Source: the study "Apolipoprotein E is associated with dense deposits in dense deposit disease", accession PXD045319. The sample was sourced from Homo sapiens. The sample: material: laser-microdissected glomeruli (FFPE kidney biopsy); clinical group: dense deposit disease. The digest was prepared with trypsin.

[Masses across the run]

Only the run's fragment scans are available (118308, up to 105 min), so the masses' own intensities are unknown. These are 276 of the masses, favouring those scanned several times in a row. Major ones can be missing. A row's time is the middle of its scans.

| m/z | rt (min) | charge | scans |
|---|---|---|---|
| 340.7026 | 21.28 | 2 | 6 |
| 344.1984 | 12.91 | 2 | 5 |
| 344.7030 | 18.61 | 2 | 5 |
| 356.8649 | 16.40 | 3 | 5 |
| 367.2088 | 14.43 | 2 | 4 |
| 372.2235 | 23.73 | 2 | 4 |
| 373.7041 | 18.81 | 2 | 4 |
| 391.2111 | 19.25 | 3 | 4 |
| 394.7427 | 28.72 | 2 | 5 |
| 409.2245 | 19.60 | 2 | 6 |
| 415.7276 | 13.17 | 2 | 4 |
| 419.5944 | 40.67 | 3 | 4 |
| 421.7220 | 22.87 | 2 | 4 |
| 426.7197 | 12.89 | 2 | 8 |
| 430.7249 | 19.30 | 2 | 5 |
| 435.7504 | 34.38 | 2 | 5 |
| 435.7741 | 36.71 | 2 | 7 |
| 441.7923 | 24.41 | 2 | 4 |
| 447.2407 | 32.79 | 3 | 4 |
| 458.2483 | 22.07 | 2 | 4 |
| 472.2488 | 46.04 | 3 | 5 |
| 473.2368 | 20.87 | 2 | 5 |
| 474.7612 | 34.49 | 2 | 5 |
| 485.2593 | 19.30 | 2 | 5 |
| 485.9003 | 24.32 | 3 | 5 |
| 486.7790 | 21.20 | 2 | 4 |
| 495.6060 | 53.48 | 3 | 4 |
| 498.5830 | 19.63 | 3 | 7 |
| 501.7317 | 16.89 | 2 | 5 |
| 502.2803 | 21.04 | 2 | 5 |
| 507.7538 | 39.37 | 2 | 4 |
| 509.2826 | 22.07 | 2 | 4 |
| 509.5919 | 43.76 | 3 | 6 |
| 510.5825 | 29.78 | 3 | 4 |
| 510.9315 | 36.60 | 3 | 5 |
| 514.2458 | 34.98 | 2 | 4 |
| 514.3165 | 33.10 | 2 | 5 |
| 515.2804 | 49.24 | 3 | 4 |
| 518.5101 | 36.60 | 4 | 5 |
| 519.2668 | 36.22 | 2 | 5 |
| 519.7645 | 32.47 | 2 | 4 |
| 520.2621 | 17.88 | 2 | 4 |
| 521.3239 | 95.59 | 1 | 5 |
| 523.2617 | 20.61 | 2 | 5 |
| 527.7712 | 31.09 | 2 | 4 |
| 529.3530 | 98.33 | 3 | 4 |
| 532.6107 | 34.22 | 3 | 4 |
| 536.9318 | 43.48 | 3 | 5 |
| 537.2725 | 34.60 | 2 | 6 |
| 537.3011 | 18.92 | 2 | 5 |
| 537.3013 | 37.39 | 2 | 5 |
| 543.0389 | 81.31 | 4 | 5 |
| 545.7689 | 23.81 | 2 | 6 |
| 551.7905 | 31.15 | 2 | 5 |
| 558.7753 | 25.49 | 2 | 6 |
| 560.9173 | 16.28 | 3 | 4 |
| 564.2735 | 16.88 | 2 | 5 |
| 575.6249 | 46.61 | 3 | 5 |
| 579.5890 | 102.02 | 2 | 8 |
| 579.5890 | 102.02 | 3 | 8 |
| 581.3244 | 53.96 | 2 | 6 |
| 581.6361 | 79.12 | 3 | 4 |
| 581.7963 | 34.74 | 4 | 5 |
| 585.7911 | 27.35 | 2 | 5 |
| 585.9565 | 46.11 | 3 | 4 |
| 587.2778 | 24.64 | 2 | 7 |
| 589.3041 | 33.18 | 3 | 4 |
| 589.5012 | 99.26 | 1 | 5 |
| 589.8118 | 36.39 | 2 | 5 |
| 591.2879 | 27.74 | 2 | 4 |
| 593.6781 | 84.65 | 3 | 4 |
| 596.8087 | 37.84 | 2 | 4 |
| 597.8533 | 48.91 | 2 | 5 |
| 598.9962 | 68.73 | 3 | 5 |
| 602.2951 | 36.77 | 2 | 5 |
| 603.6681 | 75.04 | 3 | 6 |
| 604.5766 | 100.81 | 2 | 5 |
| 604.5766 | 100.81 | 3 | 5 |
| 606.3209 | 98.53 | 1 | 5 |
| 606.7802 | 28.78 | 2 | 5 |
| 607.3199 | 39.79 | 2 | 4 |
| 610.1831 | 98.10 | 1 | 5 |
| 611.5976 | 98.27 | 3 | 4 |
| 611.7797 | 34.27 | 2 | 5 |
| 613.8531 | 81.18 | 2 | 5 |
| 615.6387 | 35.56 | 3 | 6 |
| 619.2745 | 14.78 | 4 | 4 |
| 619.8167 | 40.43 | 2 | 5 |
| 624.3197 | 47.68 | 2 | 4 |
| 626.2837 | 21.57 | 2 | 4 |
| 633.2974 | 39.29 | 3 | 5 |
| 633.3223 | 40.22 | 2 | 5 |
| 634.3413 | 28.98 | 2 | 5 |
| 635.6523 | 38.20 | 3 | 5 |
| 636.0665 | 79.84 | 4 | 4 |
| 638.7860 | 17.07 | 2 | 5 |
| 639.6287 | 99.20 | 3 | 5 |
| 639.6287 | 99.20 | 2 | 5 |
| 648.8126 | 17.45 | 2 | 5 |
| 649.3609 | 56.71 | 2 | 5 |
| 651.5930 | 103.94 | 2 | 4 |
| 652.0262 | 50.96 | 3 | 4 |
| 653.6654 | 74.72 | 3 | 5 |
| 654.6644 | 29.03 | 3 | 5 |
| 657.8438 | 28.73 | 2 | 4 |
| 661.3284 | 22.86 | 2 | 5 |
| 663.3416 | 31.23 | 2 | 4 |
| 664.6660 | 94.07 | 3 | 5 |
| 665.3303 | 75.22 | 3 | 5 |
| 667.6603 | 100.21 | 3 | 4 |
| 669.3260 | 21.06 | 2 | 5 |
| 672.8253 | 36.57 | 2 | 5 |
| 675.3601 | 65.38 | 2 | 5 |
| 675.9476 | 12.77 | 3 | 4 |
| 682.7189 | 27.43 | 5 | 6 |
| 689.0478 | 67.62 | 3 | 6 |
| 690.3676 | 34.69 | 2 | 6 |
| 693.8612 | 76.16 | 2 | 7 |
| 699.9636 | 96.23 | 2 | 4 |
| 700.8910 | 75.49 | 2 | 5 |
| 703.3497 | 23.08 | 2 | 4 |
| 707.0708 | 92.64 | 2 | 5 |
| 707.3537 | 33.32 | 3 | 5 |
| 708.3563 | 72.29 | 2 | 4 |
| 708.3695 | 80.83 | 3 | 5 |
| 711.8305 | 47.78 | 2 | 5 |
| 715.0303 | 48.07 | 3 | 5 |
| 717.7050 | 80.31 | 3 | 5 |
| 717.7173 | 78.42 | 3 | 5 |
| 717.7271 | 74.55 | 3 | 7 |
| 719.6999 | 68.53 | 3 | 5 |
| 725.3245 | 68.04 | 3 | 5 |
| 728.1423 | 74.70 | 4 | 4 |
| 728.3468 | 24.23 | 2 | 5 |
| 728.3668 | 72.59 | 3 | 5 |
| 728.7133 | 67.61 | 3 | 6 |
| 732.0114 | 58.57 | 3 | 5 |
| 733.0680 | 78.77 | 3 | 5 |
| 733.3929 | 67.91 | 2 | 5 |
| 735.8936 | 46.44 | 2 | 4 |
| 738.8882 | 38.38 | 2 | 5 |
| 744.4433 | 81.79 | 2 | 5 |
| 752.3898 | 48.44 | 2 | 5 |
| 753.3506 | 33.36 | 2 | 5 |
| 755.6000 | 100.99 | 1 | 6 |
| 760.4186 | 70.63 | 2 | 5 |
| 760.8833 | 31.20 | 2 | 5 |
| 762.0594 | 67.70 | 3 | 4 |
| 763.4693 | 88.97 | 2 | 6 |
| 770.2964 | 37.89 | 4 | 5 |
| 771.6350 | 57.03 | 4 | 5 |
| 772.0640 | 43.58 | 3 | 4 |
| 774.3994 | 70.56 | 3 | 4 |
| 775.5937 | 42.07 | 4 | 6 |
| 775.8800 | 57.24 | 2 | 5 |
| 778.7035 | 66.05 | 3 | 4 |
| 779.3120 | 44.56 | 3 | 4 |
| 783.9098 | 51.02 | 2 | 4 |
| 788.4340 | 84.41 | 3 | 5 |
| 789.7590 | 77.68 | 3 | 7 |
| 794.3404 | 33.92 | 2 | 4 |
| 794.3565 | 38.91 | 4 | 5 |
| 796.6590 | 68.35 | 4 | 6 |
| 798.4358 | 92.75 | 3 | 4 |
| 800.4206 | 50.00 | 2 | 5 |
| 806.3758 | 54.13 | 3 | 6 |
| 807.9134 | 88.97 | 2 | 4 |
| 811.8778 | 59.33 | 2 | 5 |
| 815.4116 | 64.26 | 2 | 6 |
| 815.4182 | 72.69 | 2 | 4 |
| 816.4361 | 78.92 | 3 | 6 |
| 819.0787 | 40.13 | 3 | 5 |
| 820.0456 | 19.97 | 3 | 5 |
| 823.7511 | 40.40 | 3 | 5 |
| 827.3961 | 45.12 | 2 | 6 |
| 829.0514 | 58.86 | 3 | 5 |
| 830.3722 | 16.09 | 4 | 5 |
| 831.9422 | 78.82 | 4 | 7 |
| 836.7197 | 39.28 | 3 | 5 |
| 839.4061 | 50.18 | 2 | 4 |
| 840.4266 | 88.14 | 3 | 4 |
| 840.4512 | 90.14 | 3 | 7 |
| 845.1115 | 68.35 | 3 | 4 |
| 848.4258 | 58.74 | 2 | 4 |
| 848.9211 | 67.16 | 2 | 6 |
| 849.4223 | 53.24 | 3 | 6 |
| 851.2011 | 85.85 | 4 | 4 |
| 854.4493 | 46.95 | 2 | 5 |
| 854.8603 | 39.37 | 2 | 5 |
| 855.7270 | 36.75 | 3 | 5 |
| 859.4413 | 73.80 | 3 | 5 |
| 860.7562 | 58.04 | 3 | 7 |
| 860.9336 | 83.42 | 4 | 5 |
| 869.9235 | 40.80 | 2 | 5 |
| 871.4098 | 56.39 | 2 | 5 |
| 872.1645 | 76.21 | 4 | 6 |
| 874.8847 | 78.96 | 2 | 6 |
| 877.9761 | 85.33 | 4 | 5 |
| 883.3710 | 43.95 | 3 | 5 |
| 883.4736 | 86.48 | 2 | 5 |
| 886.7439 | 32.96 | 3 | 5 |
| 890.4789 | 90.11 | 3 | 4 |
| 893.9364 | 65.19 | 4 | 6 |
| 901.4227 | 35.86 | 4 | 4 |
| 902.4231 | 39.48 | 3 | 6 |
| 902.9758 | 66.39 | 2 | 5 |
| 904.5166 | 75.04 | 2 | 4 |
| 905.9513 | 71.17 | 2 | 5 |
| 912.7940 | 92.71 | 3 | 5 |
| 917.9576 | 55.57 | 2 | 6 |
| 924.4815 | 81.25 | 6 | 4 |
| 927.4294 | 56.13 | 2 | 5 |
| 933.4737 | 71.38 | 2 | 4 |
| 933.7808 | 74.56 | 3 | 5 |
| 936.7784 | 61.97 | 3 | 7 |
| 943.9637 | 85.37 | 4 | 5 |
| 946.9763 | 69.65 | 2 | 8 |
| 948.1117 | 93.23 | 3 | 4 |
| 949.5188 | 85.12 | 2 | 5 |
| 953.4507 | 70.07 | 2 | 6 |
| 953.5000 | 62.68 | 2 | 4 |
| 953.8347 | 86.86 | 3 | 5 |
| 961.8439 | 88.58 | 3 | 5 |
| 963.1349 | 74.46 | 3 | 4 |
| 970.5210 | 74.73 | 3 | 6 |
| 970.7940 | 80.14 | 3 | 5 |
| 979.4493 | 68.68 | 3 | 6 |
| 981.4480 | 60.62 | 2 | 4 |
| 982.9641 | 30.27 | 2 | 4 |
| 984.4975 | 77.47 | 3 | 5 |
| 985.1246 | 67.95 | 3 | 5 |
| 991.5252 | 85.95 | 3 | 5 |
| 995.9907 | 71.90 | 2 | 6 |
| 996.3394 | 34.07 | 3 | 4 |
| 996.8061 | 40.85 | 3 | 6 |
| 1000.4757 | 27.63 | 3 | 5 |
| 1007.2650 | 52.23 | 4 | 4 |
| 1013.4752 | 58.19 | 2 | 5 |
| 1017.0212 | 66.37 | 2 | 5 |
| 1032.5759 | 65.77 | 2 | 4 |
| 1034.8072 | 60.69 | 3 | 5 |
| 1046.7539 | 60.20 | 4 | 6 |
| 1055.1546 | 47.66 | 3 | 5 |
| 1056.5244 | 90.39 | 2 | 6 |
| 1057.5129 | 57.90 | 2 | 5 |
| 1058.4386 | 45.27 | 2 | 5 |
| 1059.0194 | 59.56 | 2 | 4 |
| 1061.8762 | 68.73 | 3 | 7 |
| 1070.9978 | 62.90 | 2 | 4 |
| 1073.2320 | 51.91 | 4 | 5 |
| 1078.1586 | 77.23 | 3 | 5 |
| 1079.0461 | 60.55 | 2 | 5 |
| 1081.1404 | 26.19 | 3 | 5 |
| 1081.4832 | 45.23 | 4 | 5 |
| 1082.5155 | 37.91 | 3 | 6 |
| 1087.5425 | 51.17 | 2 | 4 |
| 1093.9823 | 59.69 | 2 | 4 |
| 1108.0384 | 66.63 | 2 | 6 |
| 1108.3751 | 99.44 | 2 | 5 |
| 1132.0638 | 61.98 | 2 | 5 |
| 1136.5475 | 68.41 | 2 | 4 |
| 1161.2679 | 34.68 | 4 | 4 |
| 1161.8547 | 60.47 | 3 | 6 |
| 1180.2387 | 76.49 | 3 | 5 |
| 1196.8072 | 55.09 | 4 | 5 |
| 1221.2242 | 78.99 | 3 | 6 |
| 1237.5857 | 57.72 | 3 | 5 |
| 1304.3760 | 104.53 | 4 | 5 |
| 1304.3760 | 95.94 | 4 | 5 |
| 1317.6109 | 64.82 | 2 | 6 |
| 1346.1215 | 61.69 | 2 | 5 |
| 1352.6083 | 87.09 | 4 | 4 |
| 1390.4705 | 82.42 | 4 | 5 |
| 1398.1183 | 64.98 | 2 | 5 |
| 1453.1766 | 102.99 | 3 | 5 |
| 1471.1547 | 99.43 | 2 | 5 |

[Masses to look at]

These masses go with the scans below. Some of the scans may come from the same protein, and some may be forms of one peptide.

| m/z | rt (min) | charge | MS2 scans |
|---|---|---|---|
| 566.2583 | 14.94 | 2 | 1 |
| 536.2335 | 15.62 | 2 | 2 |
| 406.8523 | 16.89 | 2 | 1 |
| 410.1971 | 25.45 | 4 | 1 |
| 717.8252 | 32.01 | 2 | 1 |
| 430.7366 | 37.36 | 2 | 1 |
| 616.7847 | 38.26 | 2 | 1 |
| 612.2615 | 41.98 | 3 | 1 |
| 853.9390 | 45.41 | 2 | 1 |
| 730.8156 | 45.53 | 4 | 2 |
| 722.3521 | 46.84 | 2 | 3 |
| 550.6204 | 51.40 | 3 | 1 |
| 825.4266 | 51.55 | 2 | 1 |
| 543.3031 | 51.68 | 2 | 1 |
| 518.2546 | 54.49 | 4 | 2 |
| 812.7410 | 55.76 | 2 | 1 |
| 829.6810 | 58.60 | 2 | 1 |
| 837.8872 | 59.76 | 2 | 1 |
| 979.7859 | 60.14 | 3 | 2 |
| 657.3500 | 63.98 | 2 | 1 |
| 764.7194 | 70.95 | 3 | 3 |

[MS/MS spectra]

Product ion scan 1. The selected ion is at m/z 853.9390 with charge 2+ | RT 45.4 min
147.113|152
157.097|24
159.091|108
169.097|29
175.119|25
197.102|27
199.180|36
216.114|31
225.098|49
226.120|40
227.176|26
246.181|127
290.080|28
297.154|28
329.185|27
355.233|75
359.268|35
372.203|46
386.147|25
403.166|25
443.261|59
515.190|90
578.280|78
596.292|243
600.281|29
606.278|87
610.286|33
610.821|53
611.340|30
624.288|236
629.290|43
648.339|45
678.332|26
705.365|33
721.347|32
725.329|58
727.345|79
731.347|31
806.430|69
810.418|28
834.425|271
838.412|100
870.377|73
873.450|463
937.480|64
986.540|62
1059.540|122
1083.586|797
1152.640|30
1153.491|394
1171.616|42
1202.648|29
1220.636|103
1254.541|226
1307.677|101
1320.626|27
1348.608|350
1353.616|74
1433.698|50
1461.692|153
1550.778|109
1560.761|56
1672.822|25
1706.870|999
Identified fragments: 1706.870 = parent; 1083.586 = y(9); 873.450 = y(7); 1348.608 = b(12); 834.425 = b(8); 596.292 = a(6); 624.288 = b(6); 1461.692 = b(13); 147.113 = y(1); 246.181 = y(2); 1059.540 = b(10); 1550.778 = y(13); 159.091 = immonium W; 1220.636 = y(10); 1307.677 = y(11); 515.190 = internal-PQC[Carbamidomethyl]E; 606.278 = b(6)-H2O; 727.345 = internal-PQC[Carbamidomethyl]EIV; 806.430 = a(8); 986.540 = y(8); 725.329 = internal-PLPQC[Carbamidomethyl]E; 1560.761 = b(14); 610.821 = y(10)²⁺; 1433.698 = a(13); 225.098 = internal-SH; 648.339 = y(5); 226.120 = internal-PQ; 359.268 = y(3); 610.286 = b(11)²⁺; 721.347 = b(7); 731.347 = b(13)²⁺; 290.080 = internal-C[Carbamidomethyl]E; 197.102 = internal-SH-CO; 386.147 = internal-PQC[Carbamidomethyl]; 403.166 = internal-C[Carbamidomethyl]EI; 157.097 = b(2)
Leading candidate: GVGWSHPLPQC[Carbamidomethyl]EIVK 0.99
Likely also present: LLQVTPADSGEYVC[Carbamidomethyl]R, 2+, precursor 854.42. Ions: 175.119 = y(1); 227.176 = b(2); 355.233 = b(3); 870.377 = y(7); 1153.491 = y(10); 1254.541 = y(11); 1353.616 = y(12)

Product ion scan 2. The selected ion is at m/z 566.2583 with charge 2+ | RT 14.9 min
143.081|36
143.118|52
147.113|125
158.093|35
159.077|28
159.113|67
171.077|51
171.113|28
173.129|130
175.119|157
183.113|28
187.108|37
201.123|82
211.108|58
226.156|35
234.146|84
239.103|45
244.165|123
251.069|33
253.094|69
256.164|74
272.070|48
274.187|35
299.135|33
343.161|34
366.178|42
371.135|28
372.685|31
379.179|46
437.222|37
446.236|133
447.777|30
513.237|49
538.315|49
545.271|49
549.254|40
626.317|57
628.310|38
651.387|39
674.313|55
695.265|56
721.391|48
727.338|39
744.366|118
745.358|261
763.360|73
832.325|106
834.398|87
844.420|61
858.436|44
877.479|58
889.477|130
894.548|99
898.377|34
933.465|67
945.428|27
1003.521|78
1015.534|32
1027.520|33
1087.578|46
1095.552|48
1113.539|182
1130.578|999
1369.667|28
Identified fragments: 147.113 = y(1); 832.325 = y(7); 234.146 = y(2); 159.113 = a(2); 695.265 = y(6); 187.108 = b(2); 898.377 = b(8)
Leading candidate: SVIHC[Carbamidomethyl]DADSK 0.65

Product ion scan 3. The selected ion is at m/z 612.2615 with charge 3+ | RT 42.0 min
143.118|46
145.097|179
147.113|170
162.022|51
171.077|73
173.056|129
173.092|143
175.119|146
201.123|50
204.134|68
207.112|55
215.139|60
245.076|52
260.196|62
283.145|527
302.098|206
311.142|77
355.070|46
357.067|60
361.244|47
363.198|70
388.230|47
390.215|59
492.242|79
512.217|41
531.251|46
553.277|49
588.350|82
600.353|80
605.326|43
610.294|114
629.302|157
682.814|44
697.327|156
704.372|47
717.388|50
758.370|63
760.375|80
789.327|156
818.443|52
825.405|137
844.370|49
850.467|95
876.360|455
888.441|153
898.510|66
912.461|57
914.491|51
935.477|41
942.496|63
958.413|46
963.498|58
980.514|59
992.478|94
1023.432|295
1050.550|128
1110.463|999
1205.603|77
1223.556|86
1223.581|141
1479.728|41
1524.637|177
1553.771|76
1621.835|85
Identified fragments: 1110.463 = y(9); 283.145 = a(2); 876.360 = y(7); 1023.432 = y(8); 302.098 = internal-GDE; 1524.637 = y(13); 629.302 = y(5); 789.327 = y(6); 175.119 = y(1); 173.056 = internal-GD; 1223.556 = y(10); 492.242 = y(4); 311.142 = b(2); 363.198 = y(3); 245.076 = internal-DE; 201.123 = internal-IS; 512.217 = y(8)²⁺
Leading candidate: FYGDEISFSC[Carbamidomethyl]HETSR 0.99

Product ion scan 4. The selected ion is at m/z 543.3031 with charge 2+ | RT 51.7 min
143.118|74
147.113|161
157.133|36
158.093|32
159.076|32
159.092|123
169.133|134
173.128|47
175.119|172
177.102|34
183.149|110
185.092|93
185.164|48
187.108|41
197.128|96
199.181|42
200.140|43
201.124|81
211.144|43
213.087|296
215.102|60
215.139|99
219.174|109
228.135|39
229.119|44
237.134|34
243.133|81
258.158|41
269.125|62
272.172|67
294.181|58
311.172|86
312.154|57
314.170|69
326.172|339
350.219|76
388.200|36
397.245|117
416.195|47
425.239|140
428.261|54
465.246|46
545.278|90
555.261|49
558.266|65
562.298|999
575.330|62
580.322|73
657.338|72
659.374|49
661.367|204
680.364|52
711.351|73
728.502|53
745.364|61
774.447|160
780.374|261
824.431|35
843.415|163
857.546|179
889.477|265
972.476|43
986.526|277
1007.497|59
Identified fragments: 562.298 = y(5); 326.172 = internal-PDL; 986.526 = y(9); 889.477 = y(8); 661.367 = y(6); 147.113 = y(1); 774.447 = y(7); 425.239 = b(4); 169.133 = a(2); 397.245 = a(4); 197.128 = b(2); 269.125 = internal-PGN; 294.181 = y(2); 312.154 = b(3); 416.195 = internal-PGNF; 465.246 = y(4)
Leading candidate: VPDLVPGNFK 0.99

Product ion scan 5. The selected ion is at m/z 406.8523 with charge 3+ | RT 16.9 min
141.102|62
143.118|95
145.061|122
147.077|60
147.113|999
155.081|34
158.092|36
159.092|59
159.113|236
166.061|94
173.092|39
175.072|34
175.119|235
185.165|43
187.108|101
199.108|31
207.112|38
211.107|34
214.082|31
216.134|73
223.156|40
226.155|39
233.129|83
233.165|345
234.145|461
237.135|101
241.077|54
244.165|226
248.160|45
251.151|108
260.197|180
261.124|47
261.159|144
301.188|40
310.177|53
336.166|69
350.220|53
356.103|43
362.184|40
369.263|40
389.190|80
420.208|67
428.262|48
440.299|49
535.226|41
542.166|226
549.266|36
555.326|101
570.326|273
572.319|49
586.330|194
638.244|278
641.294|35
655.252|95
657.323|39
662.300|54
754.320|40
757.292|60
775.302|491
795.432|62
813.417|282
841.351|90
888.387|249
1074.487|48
Identified fragments: 147.113 = y(1); 775.302 = y(7); 234.145 = y(2); 638.244 = y(6); 888.387 = y(8); 145.061 = b(2); 216.134 = y(2)-H2O; 420.208 = y(4); 757.292 = y(7)-H2O; 350.220 = internal-VIH; 1074.487 = y(10); 356.103 = internal-HCD; 214.082 = b(3)-H2O
Leading candidate: GSSVIHCDADSK 0.99

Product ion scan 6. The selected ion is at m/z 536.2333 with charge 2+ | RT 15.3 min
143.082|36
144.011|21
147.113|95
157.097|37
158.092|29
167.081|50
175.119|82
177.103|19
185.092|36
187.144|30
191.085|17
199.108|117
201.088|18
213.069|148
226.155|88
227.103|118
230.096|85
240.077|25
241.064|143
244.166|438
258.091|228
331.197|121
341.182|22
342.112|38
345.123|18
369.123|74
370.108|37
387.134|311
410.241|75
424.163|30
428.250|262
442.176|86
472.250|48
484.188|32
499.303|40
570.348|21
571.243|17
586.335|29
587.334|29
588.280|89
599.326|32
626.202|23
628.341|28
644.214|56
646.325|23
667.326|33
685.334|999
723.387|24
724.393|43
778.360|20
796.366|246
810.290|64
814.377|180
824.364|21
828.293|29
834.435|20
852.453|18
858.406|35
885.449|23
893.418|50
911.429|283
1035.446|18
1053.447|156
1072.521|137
Identified fragments: 685.334 = y(6); 244.166 = y(2); 387.134 = b(3); 911.429 = y(8); 428.250 = y(4); 796.366 = y(7)-H2O; 258.091 = b(2); 814.377 = y(7); 331.197 = y(3); 227.103 = internal-PE; 199.108 = internal-PE-CO; 147.113 = y(1); 588.280 = y(5); 226.155 = y(2)-H2O; 442.176 = internal-PC[Carbamidomethyl]PS; 230.096 = a(2); 410.241 = y(4)-H2O; 369.123 = b(3)-H2O; 810.290 = b(7)-H2O; 644.214 = b(5); 167.081 = internal-PS-H2O; 893.418 = y(8)-H2O; 157.097 = internal-PS-CO; 185.092 = internal-PS; 667.326 = y(6)-H2O; 484.188 = b(4); 240.077 = b(2)-H2O; 626.202 = b(5)-H2O; 345.123 = internal-C[Carbamidomethyl]PS
Leading candidate: C[Carbamidomethyl]PEPC[Carbamidomethyl]PSPK 0.99

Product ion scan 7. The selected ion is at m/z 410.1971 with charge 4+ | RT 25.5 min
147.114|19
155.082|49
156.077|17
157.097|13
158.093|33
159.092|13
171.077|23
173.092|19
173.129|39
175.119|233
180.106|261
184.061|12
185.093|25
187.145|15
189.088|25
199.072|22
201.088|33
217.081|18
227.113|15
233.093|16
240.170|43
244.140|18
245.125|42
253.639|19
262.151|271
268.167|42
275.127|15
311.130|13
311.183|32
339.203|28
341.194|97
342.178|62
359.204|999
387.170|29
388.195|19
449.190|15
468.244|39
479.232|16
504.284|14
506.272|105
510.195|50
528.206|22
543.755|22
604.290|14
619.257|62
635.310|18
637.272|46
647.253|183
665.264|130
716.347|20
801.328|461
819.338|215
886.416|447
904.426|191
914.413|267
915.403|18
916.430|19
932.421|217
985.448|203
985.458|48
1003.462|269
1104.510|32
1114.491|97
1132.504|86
Identified fragments: 359.204 = y(3); 801.328 = b(8)-H2O; 262.151 = y(2); 1003.462 = b(10); 914.413 = b(9)-H2O; 180.106 = y(3)²⁺; 175.119 = y(1); 932.421 = b(9); 819.338 = b(8); 985.448 = b(10)-H2O; 904.426 = a(9); 647.253 = b(6)-H2O; 665.264 = b(6); 506.272 = y(4); 341.194 = y(3)-H2O; 1114.491 = b(11)-H2O; 1132.504 = b(11); 342.178 = y(3)-NH3; 510.195 = b(5)-H2O; 155.082 = internal-PG; 637.272 = a(6); 245.125 = y(2)-NH3; 268.167 = internal-PGI; 468.244 = internal-PGIAE; 201.088 = internal-AE; 158.093 = y(1)-NH3; 1104.510 = a(11); 339.203 = internal-PGIA; 185.093 = internal-PS; 189.088 = a(2); 199.072 = b(2)-H2O; 528.206 = b(5); 173.092 = internal-AE-CO; 253.639 = y(4)²⁺; 244.140 = y(2)-H2O; 635.310 = y(5); 217.081 = b(2); 449.190 = internal-SSHH; 275.127 = internal-HH; 157.097 = internal-PS-CO
Leading candidate: ESSSHHPGIAEFPSR 0.99

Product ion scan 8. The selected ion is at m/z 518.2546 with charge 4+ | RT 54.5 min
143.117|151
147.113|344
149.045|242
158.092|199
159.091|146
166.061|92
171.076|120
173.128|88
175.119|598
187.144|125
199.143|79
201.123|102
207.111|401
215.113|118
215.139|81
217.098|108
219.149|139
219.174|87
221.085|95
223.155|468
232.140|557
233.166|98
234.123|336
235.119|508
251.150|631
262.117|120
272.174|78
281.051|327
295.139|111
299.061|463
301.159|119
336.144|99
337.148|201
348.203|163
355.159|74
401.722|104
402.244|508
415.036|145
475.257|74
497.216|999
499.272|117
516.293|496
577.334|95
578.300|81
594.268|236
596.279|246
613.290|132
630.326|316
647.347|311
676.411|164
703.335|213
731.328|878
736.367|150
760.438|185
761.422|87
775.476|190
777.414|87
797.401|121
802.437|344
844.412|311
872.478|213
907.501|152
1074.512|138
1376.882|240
Identified fragments: 497.216 = b(4); 731.328 = b(6); 251.150 = b(2); 175.119 = y(1); 232.140 = y(2); 402.244 = y(4); 235.119 = internal-PH; 516.293 = y(5); 223.155 = a(2); 234.123 = internal-NF-CO; 630.326 = y(6); 844.412 = b(7); 594.268 = b(5); 703.335 = a(6); 158.092 = y(1)-NH3; 348.203 = internal-PHI; 1074.512 = b(9)-H2O; 262.117 = internal-NF; 215.113 = y(2)-NH3
Leading candidate: HLMDPHIFTSNFNNGIGR 0.99

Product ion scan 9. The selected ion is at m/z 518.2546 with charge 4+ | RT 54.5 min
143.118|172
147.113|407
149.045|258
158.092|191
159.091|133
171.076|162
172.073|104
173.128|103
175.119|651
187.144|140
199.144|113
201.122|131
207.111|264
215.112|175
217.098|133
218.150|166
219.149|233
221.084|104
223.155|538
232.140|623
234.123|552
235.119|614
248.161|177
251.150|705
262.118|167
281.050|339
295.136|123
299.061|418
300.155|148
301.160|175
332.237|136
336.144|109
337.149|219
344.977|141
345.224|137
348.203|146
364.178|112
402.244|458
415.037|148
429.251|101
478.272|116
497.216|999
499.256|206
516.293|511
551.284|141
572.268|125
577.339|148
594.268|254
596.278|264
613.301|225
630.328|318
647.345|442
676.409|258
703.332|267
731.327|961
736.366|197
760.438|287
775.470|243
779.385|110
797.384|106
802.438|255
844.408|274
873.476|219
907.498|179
The same precursor as scan 8 and at about the same time. Recurring here: scan 8's b(5), b(6), b(7), y(1), y(2), y(4), y(5) and y(6).
Identified fragments: 497.216 = b(4); 731.327 = b(6); 251.150 = b(2); 175.119 = y(1); 232.140 = y(2); 235.119 = internal-PH; 234.123 = internal-NF-CO; 223.155 = a(2); 516.293 = y(5); 402.244 = y(4); 630.328 = y(6); 844.408 = b(7); 703.332 = a(6); 594.268 = b(5); 613.301 = y(6)-NH3; 499.256 = y(5)-NH3; 158.092 = y(1)-NH3; 215.112 = y(2)-NH3; 262.118 = internal-NF; 348.203 = internal-PHI; 345.224 = y(3); 364.178 = b(3)-H2O; 172.073 = internal-NG
Leading candidate: HLMDPHIFTSNFNNGIGR 0.99

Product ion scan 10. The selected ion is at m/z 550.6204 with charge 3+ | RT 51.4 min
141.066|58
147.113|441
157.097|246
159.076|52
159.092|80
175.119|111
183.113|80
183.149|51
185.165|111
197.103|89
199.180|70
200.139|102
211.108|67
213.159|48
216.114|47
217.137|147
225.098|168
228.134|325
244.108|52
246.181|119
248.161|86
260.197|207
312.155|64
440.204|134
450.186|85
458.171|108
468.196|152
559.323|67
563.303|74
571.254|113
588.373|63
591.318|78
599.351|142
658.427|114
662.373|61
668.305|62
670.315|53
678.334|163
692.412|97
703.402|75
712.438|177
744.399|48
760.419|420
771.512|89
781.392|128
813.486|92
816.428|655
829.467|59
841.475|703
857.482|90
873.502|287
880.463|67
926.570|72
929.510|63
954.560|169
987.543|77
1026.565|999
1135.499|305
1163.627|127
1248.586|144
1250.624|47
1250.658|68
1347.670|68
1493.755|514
Compared with scan 1, this peptide measures about 57.02 Da lighter. The peaks in common include that scan's b(2), y(1) and y(2). Shifted by that mass: that scan's y(5) to 591.318, y(7) to 816.428, y(8) to 929.510, y(9) to 1026.565, y(10) to 1163.627.
Identified fragments: 1026.565 = y(9); 816.428 = y(7); 1493.755 = y(13); 147.113 = y(1); 157.097 = b(2); 468.196 = internal-GWSH; 1163.627 = y(10); 246.181 = y(2); 571.254 = internal-PQCEI; 458.171 = internal-PQCE; 159.092 = immonium W; 591.318 = y(5); 1250.658 = y(11); 929.510 = y(8); 668.305 = internal-PLPQCE
Leading candidate: GVGWSHPLPQCEIVK 0.99

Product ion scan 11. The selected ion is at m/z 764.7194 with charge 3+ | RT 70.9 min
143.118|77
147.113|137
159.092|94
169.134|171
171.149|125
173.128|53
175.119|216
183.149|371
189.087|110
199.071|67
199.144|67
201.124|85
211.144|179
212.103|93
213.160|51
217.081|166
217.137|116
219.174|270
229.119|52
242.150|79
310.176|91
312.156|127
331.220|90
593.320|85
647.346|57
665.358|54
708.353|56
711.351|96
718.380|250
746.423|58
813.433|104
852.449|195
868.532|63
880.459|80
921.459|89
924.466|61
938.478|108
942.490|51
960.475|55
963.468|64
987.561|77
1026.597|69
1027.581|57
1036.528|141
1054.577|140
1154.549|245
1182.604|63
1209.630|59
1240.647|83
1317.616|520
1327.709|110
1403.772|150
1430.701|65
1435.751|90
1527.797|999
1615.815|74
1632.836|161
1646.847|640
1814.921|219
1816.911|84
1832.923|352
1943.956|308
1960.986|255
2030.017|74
Identified fragments: 1646.847 = y(14); 718.380 = y(12)²⁺; 147.113 = y(1); 217.137 = a(2); 711.351 = b(12)-H2O²⁺; 310.176 = y(2); 1435.751 = y(12); 880.459 = y(15)²⁺; 2030.017 = y(17)-H2O; 960.475 = y(16)²⁺
Leading candidate: LMQC[Carbamidomethyl]LPNPEDVK[Methyl]MALEVYK 0.25

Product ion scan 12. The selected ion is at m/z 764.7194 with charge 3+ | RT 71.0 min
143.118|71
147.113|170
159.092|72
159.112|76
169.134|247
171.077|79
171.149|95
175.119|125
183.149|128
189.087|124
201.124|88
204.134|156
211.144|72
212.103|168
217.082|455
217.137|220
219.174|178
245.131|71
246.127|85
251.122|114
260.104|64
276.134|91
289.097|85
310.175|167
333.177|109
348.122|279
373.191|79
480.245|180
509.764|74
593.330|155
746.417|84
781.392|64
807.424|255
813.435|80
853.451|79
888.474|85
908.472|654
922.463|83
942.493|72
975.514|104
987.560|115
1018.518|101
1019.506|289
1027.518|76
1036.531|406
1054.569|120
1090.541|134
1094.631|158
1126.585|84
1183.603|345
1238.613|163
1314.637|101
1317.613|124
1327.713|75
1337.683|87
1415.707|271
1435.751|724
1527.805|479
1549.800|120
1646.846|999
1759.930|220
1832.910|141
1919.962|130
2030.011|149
Identified fragments: 1646.846 = y(14); 1435.751 = y(12); 1759.930 = y(15); 217.137 = a(2); 147.113 = y(1); 310.175 = y(2); 1094.631 = y(9); 2030.011 = y(17)-H2O; 1919.962 = y(16); 1549.800 = y(13); 373.191 = b(3); 853.451 = y(7); 245.131 = b(2)
Leading candidate: LMQC[Carbamidomethyl]LPNPEDVK[Methyl]MALEVYK 0.85

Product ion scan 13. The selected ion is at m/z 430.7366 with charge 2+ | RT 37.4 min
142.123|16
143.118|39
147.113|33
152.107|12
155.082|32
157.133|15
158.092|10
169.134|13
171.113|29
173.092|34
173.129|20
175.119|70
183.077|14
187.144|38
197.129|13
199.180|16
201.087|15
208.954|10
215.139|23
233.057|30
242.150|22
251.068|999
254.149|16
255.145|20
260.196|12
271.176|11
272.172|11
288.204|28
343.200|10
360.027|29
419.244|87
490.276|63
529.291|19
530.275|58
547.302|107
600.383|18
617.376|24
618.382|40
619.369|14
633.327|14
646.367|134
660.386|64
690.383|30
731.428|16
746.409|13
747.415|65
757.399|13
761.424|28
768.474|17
Identified fragments: 547.302 = y(4); 419.244 = y(3); 175.119 = y(1); 660.386 = y(5); 530.275 = y(4)-NH3; 173.092 = a(2); 288.204 = y(2); 529.291 = y(4)-H2O; 731.428 = y(6); 201.087 = b(2); 183.077 = b(2)-H2O; 271.176 = y(2)-NH3; 158.092 = y(1)-NH3
Leading candidate: EALQMLR 0.99

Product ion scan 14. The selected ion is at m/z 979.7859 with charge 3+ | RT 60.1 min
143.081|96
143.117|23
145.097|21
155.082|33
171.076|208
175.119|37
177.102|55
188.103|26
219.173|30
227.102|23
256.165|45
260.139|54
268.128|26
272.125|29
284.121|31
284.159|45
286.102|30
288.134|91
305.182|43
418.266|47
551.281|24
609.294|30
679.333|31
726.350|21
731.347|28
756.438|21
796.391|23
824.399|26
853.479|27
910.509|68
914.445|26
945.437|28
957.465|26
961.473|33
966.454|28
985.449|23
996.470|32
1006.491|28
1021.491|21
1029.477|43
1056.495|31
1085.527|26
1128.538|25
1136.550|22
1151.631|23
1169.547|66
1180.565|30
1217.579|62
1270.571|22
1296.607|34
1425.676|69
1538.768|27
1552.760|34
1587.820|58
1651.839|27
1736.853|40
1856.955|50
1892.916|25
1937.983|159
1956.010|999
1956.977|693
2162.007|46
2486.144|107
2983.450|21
Identified fragments: 288.134 = b(2); 1217.579 = y(11); 260.139 = a(2); 418.266 = y(4); 2162.007 = y(18); 305.182 = y(3); 609.294 = y(11)²⁺
Leading candidate: TWYPEVPK[Methyl]C[Carbamidomethyl]EWETPEGC[Carbamidomethyl]EQVLTGK 0.25; TWYPEVPKC[Carbamidomethyl]EWE[Methyl]TPEGC[Carbamidomethyl]EQVLTGK 0.10

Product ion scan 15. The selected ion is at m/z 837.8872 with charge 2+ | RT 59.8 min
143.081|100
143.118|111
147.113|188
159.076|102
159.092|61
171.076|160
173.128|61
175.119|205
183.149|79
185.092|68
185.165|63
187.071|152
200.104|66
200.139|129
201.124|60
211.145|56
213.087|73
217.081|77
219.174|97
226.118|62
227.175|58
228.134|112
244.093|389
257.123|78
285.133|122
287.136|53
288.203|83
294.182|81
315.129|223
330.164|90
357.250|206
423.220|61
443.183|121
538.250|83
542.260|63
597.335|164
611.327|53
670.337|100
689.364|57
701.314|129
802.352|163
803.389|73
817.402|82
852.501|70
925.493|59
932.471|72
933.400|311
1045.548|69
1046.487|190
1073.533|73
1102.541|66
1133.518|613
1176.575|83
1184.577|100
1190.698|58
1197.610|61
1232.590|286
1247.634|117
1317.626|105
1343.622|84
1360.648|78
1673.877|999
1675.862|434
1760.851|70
Identified fragments: 1133.518 = y(9); 244.093 = b(3); 933.400 = y(7); 1232.590 = y(10); 315.129 = b(4); 1046.487 = y(8); 147.113 = y(1); 802.352 = y(6); 187.071 = b(2); 701.314 = y(5); 443.183 = b(5); 159.076 = a(2); 1343.622 = y(11)-NH3; 538.250 = y(4); 294.182 = y(2); 257.123 = internal-GAQ; 1360.648 = y(11); 200.104 = internal-AGA; 542.260 = b(6); 423.220 = y(3); 287.136 = a(4)
Leading candidate: DAGAQVSIMTYDEFK 0.99
Likely also present: SELVAMLEEEELRK, 2+, precursor 838.43. Ions: 217.081 = b(2); 330.164 = b(3); 932.471 = y(7); 1045.548 = y(8); 1247.634 = y(10)

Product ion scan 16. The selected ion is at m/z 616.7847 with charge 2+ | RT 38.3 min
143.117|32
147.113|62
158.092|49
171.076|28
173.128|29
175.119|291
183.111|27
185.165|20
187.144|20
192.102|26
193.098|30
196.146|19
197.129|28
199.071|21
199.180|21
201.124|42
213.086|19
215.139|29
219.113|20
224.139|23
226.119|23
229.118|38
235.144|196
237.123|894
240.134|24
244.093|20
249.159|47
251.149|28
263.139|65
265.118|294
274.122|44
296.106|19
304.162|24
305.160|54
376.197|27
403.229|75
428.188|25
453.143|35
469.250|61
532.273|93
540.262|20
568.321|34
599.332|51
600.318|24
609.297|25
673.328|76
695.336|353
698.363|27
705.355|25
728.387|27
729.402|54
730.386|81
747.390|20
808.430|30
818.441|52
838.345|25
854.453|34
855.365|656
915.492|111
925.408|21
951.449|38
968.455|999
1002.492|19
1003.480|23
Identified fragments: 968.455 = y(7); 237.123 = a(2); 855.365 = y(6); 695.336 = y(5); 265.118 = b(2); 175.119 = y(1); 532.273 = y(4); 403.229 = y(3); 158.092 = y(1)-NH3; 274.122 = internal-LC[Carbamidomethyl]; 201.124 = internal-EV-CO; 229.118 = internal-EV; 453.143 = internal-C[Carbamidomethyl]YE; 428.188 = y(6)²⁺; 838.345 = y(6)-NH3; 304.162 = y(2)
Leading candidate: TYLC[Carbamidomethyl]YEVER 0.99

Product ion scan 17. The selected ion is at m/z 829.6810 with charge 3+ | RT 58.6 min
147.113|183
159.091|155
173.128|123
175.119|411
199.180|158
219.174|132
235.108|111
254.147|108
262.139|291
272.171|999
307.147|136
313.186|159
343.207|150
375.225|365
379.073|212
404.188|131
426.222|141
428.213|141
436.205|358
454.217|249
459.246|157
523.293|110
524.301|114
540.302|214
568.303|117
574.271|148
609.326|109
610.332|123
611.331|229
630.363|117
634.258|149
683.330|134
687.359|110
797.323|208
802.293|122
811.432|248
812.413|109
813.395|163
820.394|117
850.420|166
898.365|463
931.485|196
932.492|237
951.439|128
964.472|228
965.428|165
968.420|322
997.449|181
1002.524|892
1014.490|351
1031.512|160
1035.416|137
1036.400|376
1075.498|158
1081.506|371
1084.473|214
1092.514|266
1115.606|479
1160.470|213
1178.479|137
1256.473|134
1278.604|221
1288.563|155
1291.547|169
Identified fragments: 272.171 = y(2); 898.365 = y(7); 175.119 = y(1); 1036.400 = b(9); 1084.473 = y(9); 797.323 = y(6); 997.449 = y(8); 1288.563 = y(11); 634.258 = y(5); 1256.473 = b(11); 802.293 = b(7)
Leading candidate: HSGEEN[Deamidated]FYAYGFSVTYSC[Carbamidomethyl]DPR 0.85

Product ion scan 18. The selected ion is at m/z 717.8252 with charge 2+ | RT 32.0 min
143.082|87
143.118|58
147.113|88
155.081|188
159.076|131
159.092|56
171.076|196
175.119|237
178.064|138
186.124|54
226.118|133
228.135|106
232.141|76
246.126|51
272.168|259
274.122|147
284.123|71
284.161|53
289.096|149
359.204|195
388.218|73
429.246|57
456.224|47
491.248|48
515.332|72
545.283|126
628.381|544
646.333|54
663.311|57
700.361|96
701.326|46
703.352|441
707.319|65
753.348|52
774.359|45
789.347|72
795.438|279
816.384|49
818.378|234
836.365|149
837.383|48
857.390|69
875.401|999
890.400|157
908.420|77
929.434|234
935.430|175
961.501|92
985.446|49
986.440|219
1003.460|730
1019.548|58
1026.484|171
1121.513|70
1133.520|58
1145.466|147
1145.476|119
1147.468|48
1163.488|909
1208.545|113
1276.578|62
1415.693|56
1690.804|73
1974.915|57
Identified fragments: 875.401 = y(8); 1163.488 = b(11); 1003.460 = y(9); 703.352 = y(6); 272.168 = y(2); 175.119 = y(1); 818.378 = y(7); 986.440 = y(9)-NH3; 359.204 = y(3); 289.096 = internal-C[Carbamidomethyl]Q; 1145.466 = b(11)-H2O; 274.122 = internal-IC[Carbamidomethyl]; 159.076 = b(2); 545.283 = y(4); 1145.476 = y(10)-H2O; 857.390 = y(8)-H2O; 1276.578 = y(11); 159.092 = immonium W; 646.333 = y(5); 246.126 = internal-IC[Carbamidomethyl]-CO; 985.446 = y(9)-H2O
Leading candidate: SAIC[Carbamidomethyl]QGDGTWSPR 0.99

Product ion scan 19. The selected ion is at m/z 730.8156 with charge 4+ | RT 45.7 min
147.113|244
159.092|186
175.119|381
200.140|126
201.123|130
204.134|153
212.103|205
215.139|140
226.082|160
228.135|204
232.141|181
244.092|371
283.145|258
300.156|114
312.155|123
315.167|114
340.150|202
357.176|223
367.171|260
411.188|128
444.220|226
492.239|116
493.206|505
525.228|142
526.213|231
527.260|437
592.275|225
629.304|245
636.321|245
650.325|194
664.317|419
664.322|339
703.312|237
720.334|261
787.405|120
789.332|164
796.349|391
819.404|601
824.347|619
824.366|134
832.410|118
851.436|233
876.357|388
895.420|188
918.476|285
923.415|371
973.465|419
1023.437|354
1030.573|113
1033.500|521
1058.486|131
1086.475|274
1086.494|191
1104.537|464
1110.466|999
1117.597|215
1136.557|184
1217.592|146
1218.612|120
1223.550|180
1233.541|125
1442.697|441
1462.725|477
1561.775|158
Compared with scan 3, the neutral mass is about 1085.47 Da heavier. Shared peaks include scan 3's y(1), y(4), y(5), y(6), y(7), y(8), y(9) and y(10).
Identified fragments: 1110.466 = y(9); 824.347 = b(7); 527.260 = b(5); 664.317 = b(6); 796.349 = a(7); 876.357 = y(7); 175.119 = y(1); 923.415 = b(8); 1023.437 = y(8); 1086.475 = b(9); 636.321 = a(6); 629.304 = y(5); 895.420 = a(8); 1223.550 = y(10); 789.332 = y(6); 1058.486 = a(9); 1233.541 = b(10); 492.239 = y(4)
Leading candidate: SRPAN[Deamidated]HC[Carbamidomethyl]VYFYGDEISFSC[Carbamidomethyl]HETSR 0.90

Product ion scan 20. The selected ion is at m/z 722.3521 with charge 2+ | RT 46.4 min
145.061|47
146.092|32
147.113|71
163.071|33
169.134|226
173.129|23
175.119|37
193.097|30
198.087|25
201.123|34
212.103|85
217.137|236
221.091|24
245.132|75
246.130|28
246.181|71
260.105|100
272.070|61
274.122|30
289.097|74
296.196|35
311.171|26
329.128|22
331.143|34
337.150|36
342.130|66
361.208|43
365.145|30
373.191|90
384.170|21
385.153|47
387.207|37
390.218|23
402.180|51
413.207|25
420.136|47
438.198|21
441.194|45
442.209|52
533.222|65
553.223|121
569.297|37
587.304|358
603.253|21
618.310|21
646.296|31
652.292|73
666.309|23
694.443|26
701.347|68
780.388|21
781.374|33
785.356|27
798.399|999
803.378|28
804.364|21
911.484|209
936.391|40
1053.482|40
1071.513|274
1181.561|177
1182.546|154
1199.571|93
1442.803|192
Relative to scan 12, the neutral mass is about 848.45 Da lighter. Shared peaks include scan 12's b(2), b(3) and y(1). Shifted by that mass: that scan's y(9) to 246.181 (y(2) here), y(12) to 587.304 (y(5) here), y(13) to 701.347 (y(6) here), y(14) to 798.399 (y(7) here), y(15) to 911.484 (y(8) here).
Identified fragments: 798.399 = y(7); 587.304 = y(5); 1071.513 = y(9); 217.137 = a(2); 911.484 = y(8); 1181.561 = y(10)-H2O; 1182.546 = y(10)-NH3; 553.223 = internal-PNPED; 260.105 = internal-MQ; 1199.571 = y(10); 373.191 = b(3); 212.103 = internal-PN; 245.132 = b(2); 289.097 = internal-QC[Carbamidomethyl]; 652.292 = internal-PNPEDV; 246.181 = y(2); 147.113 = y(1); 701.347 = y(6); 342.130 = internal-PED; 533.222 = b(4); 402.180 = internal-QC[Carbamidomethyl]L; 420.136 = internal-MQC[Carbamidomethyl]; 361.208 = y(3); 569.297 = y(5)-H2O; 781.374 = y(7)-NH3; 274.122 = internal-C[Carbamidomethyl]L; 246.130 = internal-C[Carbamidomethyl]L-CO; 438.198 = internal-PNPE; 780.388 = y(7)-H2O
Leading candidate: LMQC[Carbamidomethyl]LPNPEDVK 0.99

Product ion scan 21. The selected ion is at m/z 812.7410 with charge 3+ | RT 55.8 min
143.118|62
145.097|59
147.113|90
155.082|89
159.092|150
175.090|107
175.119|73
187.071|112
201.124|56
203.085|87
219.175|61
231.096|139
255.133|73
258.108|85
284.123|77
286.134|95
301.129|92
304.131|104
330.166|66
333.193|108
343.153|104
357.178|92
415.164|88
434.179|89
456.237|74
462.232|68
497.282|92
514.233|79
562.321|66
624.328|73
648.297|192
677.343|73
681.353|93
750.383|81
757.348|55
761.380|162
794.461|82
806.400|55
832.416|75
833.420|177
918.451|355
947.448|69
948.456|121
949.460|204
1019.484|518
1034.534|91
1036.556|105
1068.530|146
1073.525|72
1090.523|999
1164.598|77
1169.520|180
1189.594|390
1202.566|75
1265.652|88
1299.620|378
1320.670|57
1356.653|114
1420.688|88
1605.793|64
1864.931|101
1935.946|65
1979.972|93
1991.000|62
Identified fragments: 159.092 = immonium W; 1864.931 = y(17); 497.282 = y(4); 794.461 = y(7); 175.119 = y(1); 1935.946 = y(18); 201.124 = b(2)
Leading candidate: SLWNAGTSVTC[Carbamidomethyl]TLNHPSLPPQR 0.55

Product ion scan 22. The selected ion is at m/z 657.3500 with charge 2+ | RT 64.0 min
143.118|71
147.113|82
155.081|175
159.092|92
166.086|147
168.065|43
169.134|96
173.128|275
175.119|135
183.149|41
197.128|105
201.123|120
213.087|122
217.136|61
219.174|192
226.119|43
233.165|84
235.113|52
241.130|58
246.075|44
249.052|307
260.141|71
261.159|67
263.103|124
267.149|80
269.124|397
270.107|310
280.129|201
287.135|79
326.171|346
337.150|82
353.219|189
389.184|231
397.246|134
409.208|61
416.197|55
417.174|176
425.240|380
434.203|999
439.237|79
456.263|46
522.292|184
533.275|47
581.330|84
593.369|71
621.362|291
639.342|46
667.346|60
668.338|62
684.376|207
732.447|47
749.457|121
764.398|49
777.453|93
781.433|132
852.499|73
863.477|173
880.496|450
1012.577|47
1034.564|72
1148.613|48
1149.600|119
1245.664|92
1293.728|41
Identified fragments: 434.203 = y(4); 880.496 = b(8); 269.124 = internal-PGN; 425.240 = internal-VPDL; 326.171 = internal-PDL; 621.362 = internal-PVPDLV; 280.129 = y(2); 522.292 = internal-PVPDL; 417.174 = y(4)-NH3; 863.477 = b(8)-NH3; 166.086 = y(1); 781.433 = b(7); 263.103 = y(2)-NH3; 337.150 = y(3); 439.237 = b(4)-NH3; 852.499 = a(8); 1034.564 = b(10); 260.141 = b(2); 668.338 = b(6); 409.208 = internal-PVPD; 764.398 = b(7)-NH3; 1148.613 = b(11); 533.275 = y(5); 456.263 = b(4)
Leading candidate: MKPVPDLVPGNF 0.99

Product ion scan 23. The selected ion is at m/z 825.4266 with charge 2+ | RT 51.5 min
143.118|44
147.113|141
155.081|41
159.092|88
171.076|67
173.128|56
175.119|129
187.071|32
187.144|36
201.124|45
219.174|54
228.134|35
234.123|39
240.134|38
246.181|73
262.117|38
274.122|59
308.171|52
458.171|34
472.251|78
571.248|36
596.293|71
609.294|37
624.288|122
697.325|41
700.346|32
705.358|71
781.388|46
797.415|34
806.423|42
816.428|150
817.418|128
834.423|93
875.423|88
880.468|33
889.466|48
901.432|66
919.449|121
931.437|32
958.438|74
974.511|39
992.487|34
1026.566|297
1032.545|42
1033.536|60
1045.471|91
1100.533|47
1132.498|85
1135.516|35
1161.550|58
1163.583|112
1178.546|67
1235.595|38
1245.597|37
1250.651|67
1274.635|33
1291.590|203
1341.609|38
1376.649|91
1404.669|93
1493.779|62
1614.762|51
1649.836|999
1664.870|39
Same neutral mass as scan 10, at another charge and at about the same time. Shared peaks include that scan's y(1), y(2), y(7), y(9) and y(11).
Identified fragments: 1649.836 = parent; 1026.566 = y(9); 1291.590 = b(12); 816.428 = y(7); 147.113 = y(1); 624.288 = b(6); 834.423 = b(8); 1404.669 = b(13); 159.092 = immonium W; 246.181 = y(2); 596.293 = a(6); 1250.651 = y(11); 458.171 = internal-PQCE
Leading candidate: GVGWSHPLPQCEIVK 0.99

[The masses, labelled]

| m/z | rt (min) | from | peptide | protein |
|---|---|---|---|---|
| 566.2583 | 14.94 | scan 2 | SVIHC[Carbamidomethyl]DADSK (uncertain) | C4BPA, if the peptide is right |
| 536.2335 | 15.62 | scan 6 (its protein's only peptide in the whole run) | C[Carbamidomethyl]PEPC[Carbamidomethyl]PSPK | SPRR2D (rests on one peptide) |
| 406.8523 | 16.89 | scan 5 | GSSVIHCDADSK | C4BPA |
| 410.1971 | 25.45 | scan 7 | ESSSHHPGIAEFPSR | FGA |
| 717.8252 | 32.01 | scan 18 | SAIC[Carbamidomethyl]QGDGTWSPR | C4BPA |
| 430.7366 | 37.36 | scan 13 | EALQMLR | APOBEC3A (or a close relative) |
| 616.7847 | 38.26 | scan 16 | TYLC[Carbamidomethyl]YEVER | APOBEC3A (or a close relative) |
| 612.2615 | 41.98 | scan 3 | FYGDEISFSC[Carbamidomethyl]HETSR | C4BPA |
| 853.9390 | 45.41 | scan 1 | GVGWSHPLPQC[Carbamidomethyl]EIVK | C4BPA |
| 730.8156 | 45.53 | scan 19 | SRPAN[Deamidated]HC[Carbamidomethyl]VYFYGDEISFSC[Carbamidomethyl]HETSR | C4BPA |
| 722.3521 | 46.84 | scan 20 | LMQC[Carbamidomethyl]LPNPEDVK | C4BPA |
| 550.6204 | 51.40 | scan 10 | GVGWSHPLPQCEIVK | C4BPA |
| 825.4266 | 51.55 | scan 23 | GVGWSHPLPQCEIVK | C4BPA |
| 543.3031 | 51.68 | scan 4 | VPDLVPGNFK | FGA |
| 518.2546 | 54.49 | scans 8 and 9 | HLMDPHIFTSNFNNGIGR | APOBEC3A |
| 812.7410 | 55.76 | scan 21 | SLWNAGTSVTC[Carbamidomethyl]TLNHPSLPPQR (uncertain) | Immunoglobulin delta heavy chain (P0DOX3) (or a close relative), if the peptide is right |
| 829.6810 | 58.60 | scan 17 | HSGEEN[Deamidated]FYAYGFSVTYSC[Carbamidomethyl]DPR | C4BPA |
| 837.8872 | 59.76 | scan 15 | DAGAQVSIMTYDEFK | APOBEC3A |
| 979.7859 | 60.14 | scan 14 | TWYPEVPK[Methyl]C[Carbamidomethyl]EWETPEGC[Carbamidomethyl]EQVLTGK (only a guess) | C4BPA, if the peptide is right |
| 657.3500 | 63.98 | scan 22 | MKPVPDLVPGNF | FGA |
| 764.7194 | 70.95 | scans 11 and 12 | LMQC[Carbamidomethyl]LPNPEDVK[Methyl]MALEVYK | C4BPA |

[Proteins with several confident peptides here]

- Scans 1, 3, 5, 10, 12, 17, 18, 19, 20 and 23: 8 peptides of C4b-binding protein alpha chain (C4BPA, P04003). These scans cover residues 160-174, 186-206, 275-286, 381-404, 406-418 and 555-573 of its 597 residues. Scans 2, 11 and 14 may belong here too.
- Scans 4, 7 and 22: 3 peptides of Fibrinogen alpha chain (FGA, P02671). These scans cover residues 226-238 and 559-573 of its 866 residues.
- Scans 8, 9, 13, 15 and 16: 4 peptides of DNA dC->dU-editing enzyme APOBEC-3A (APOBEC3A, P31941). These scans cover residues 11-28, 31-39 and 138-159 of its 199 residues. 2 of the peptides could also come from a close relative.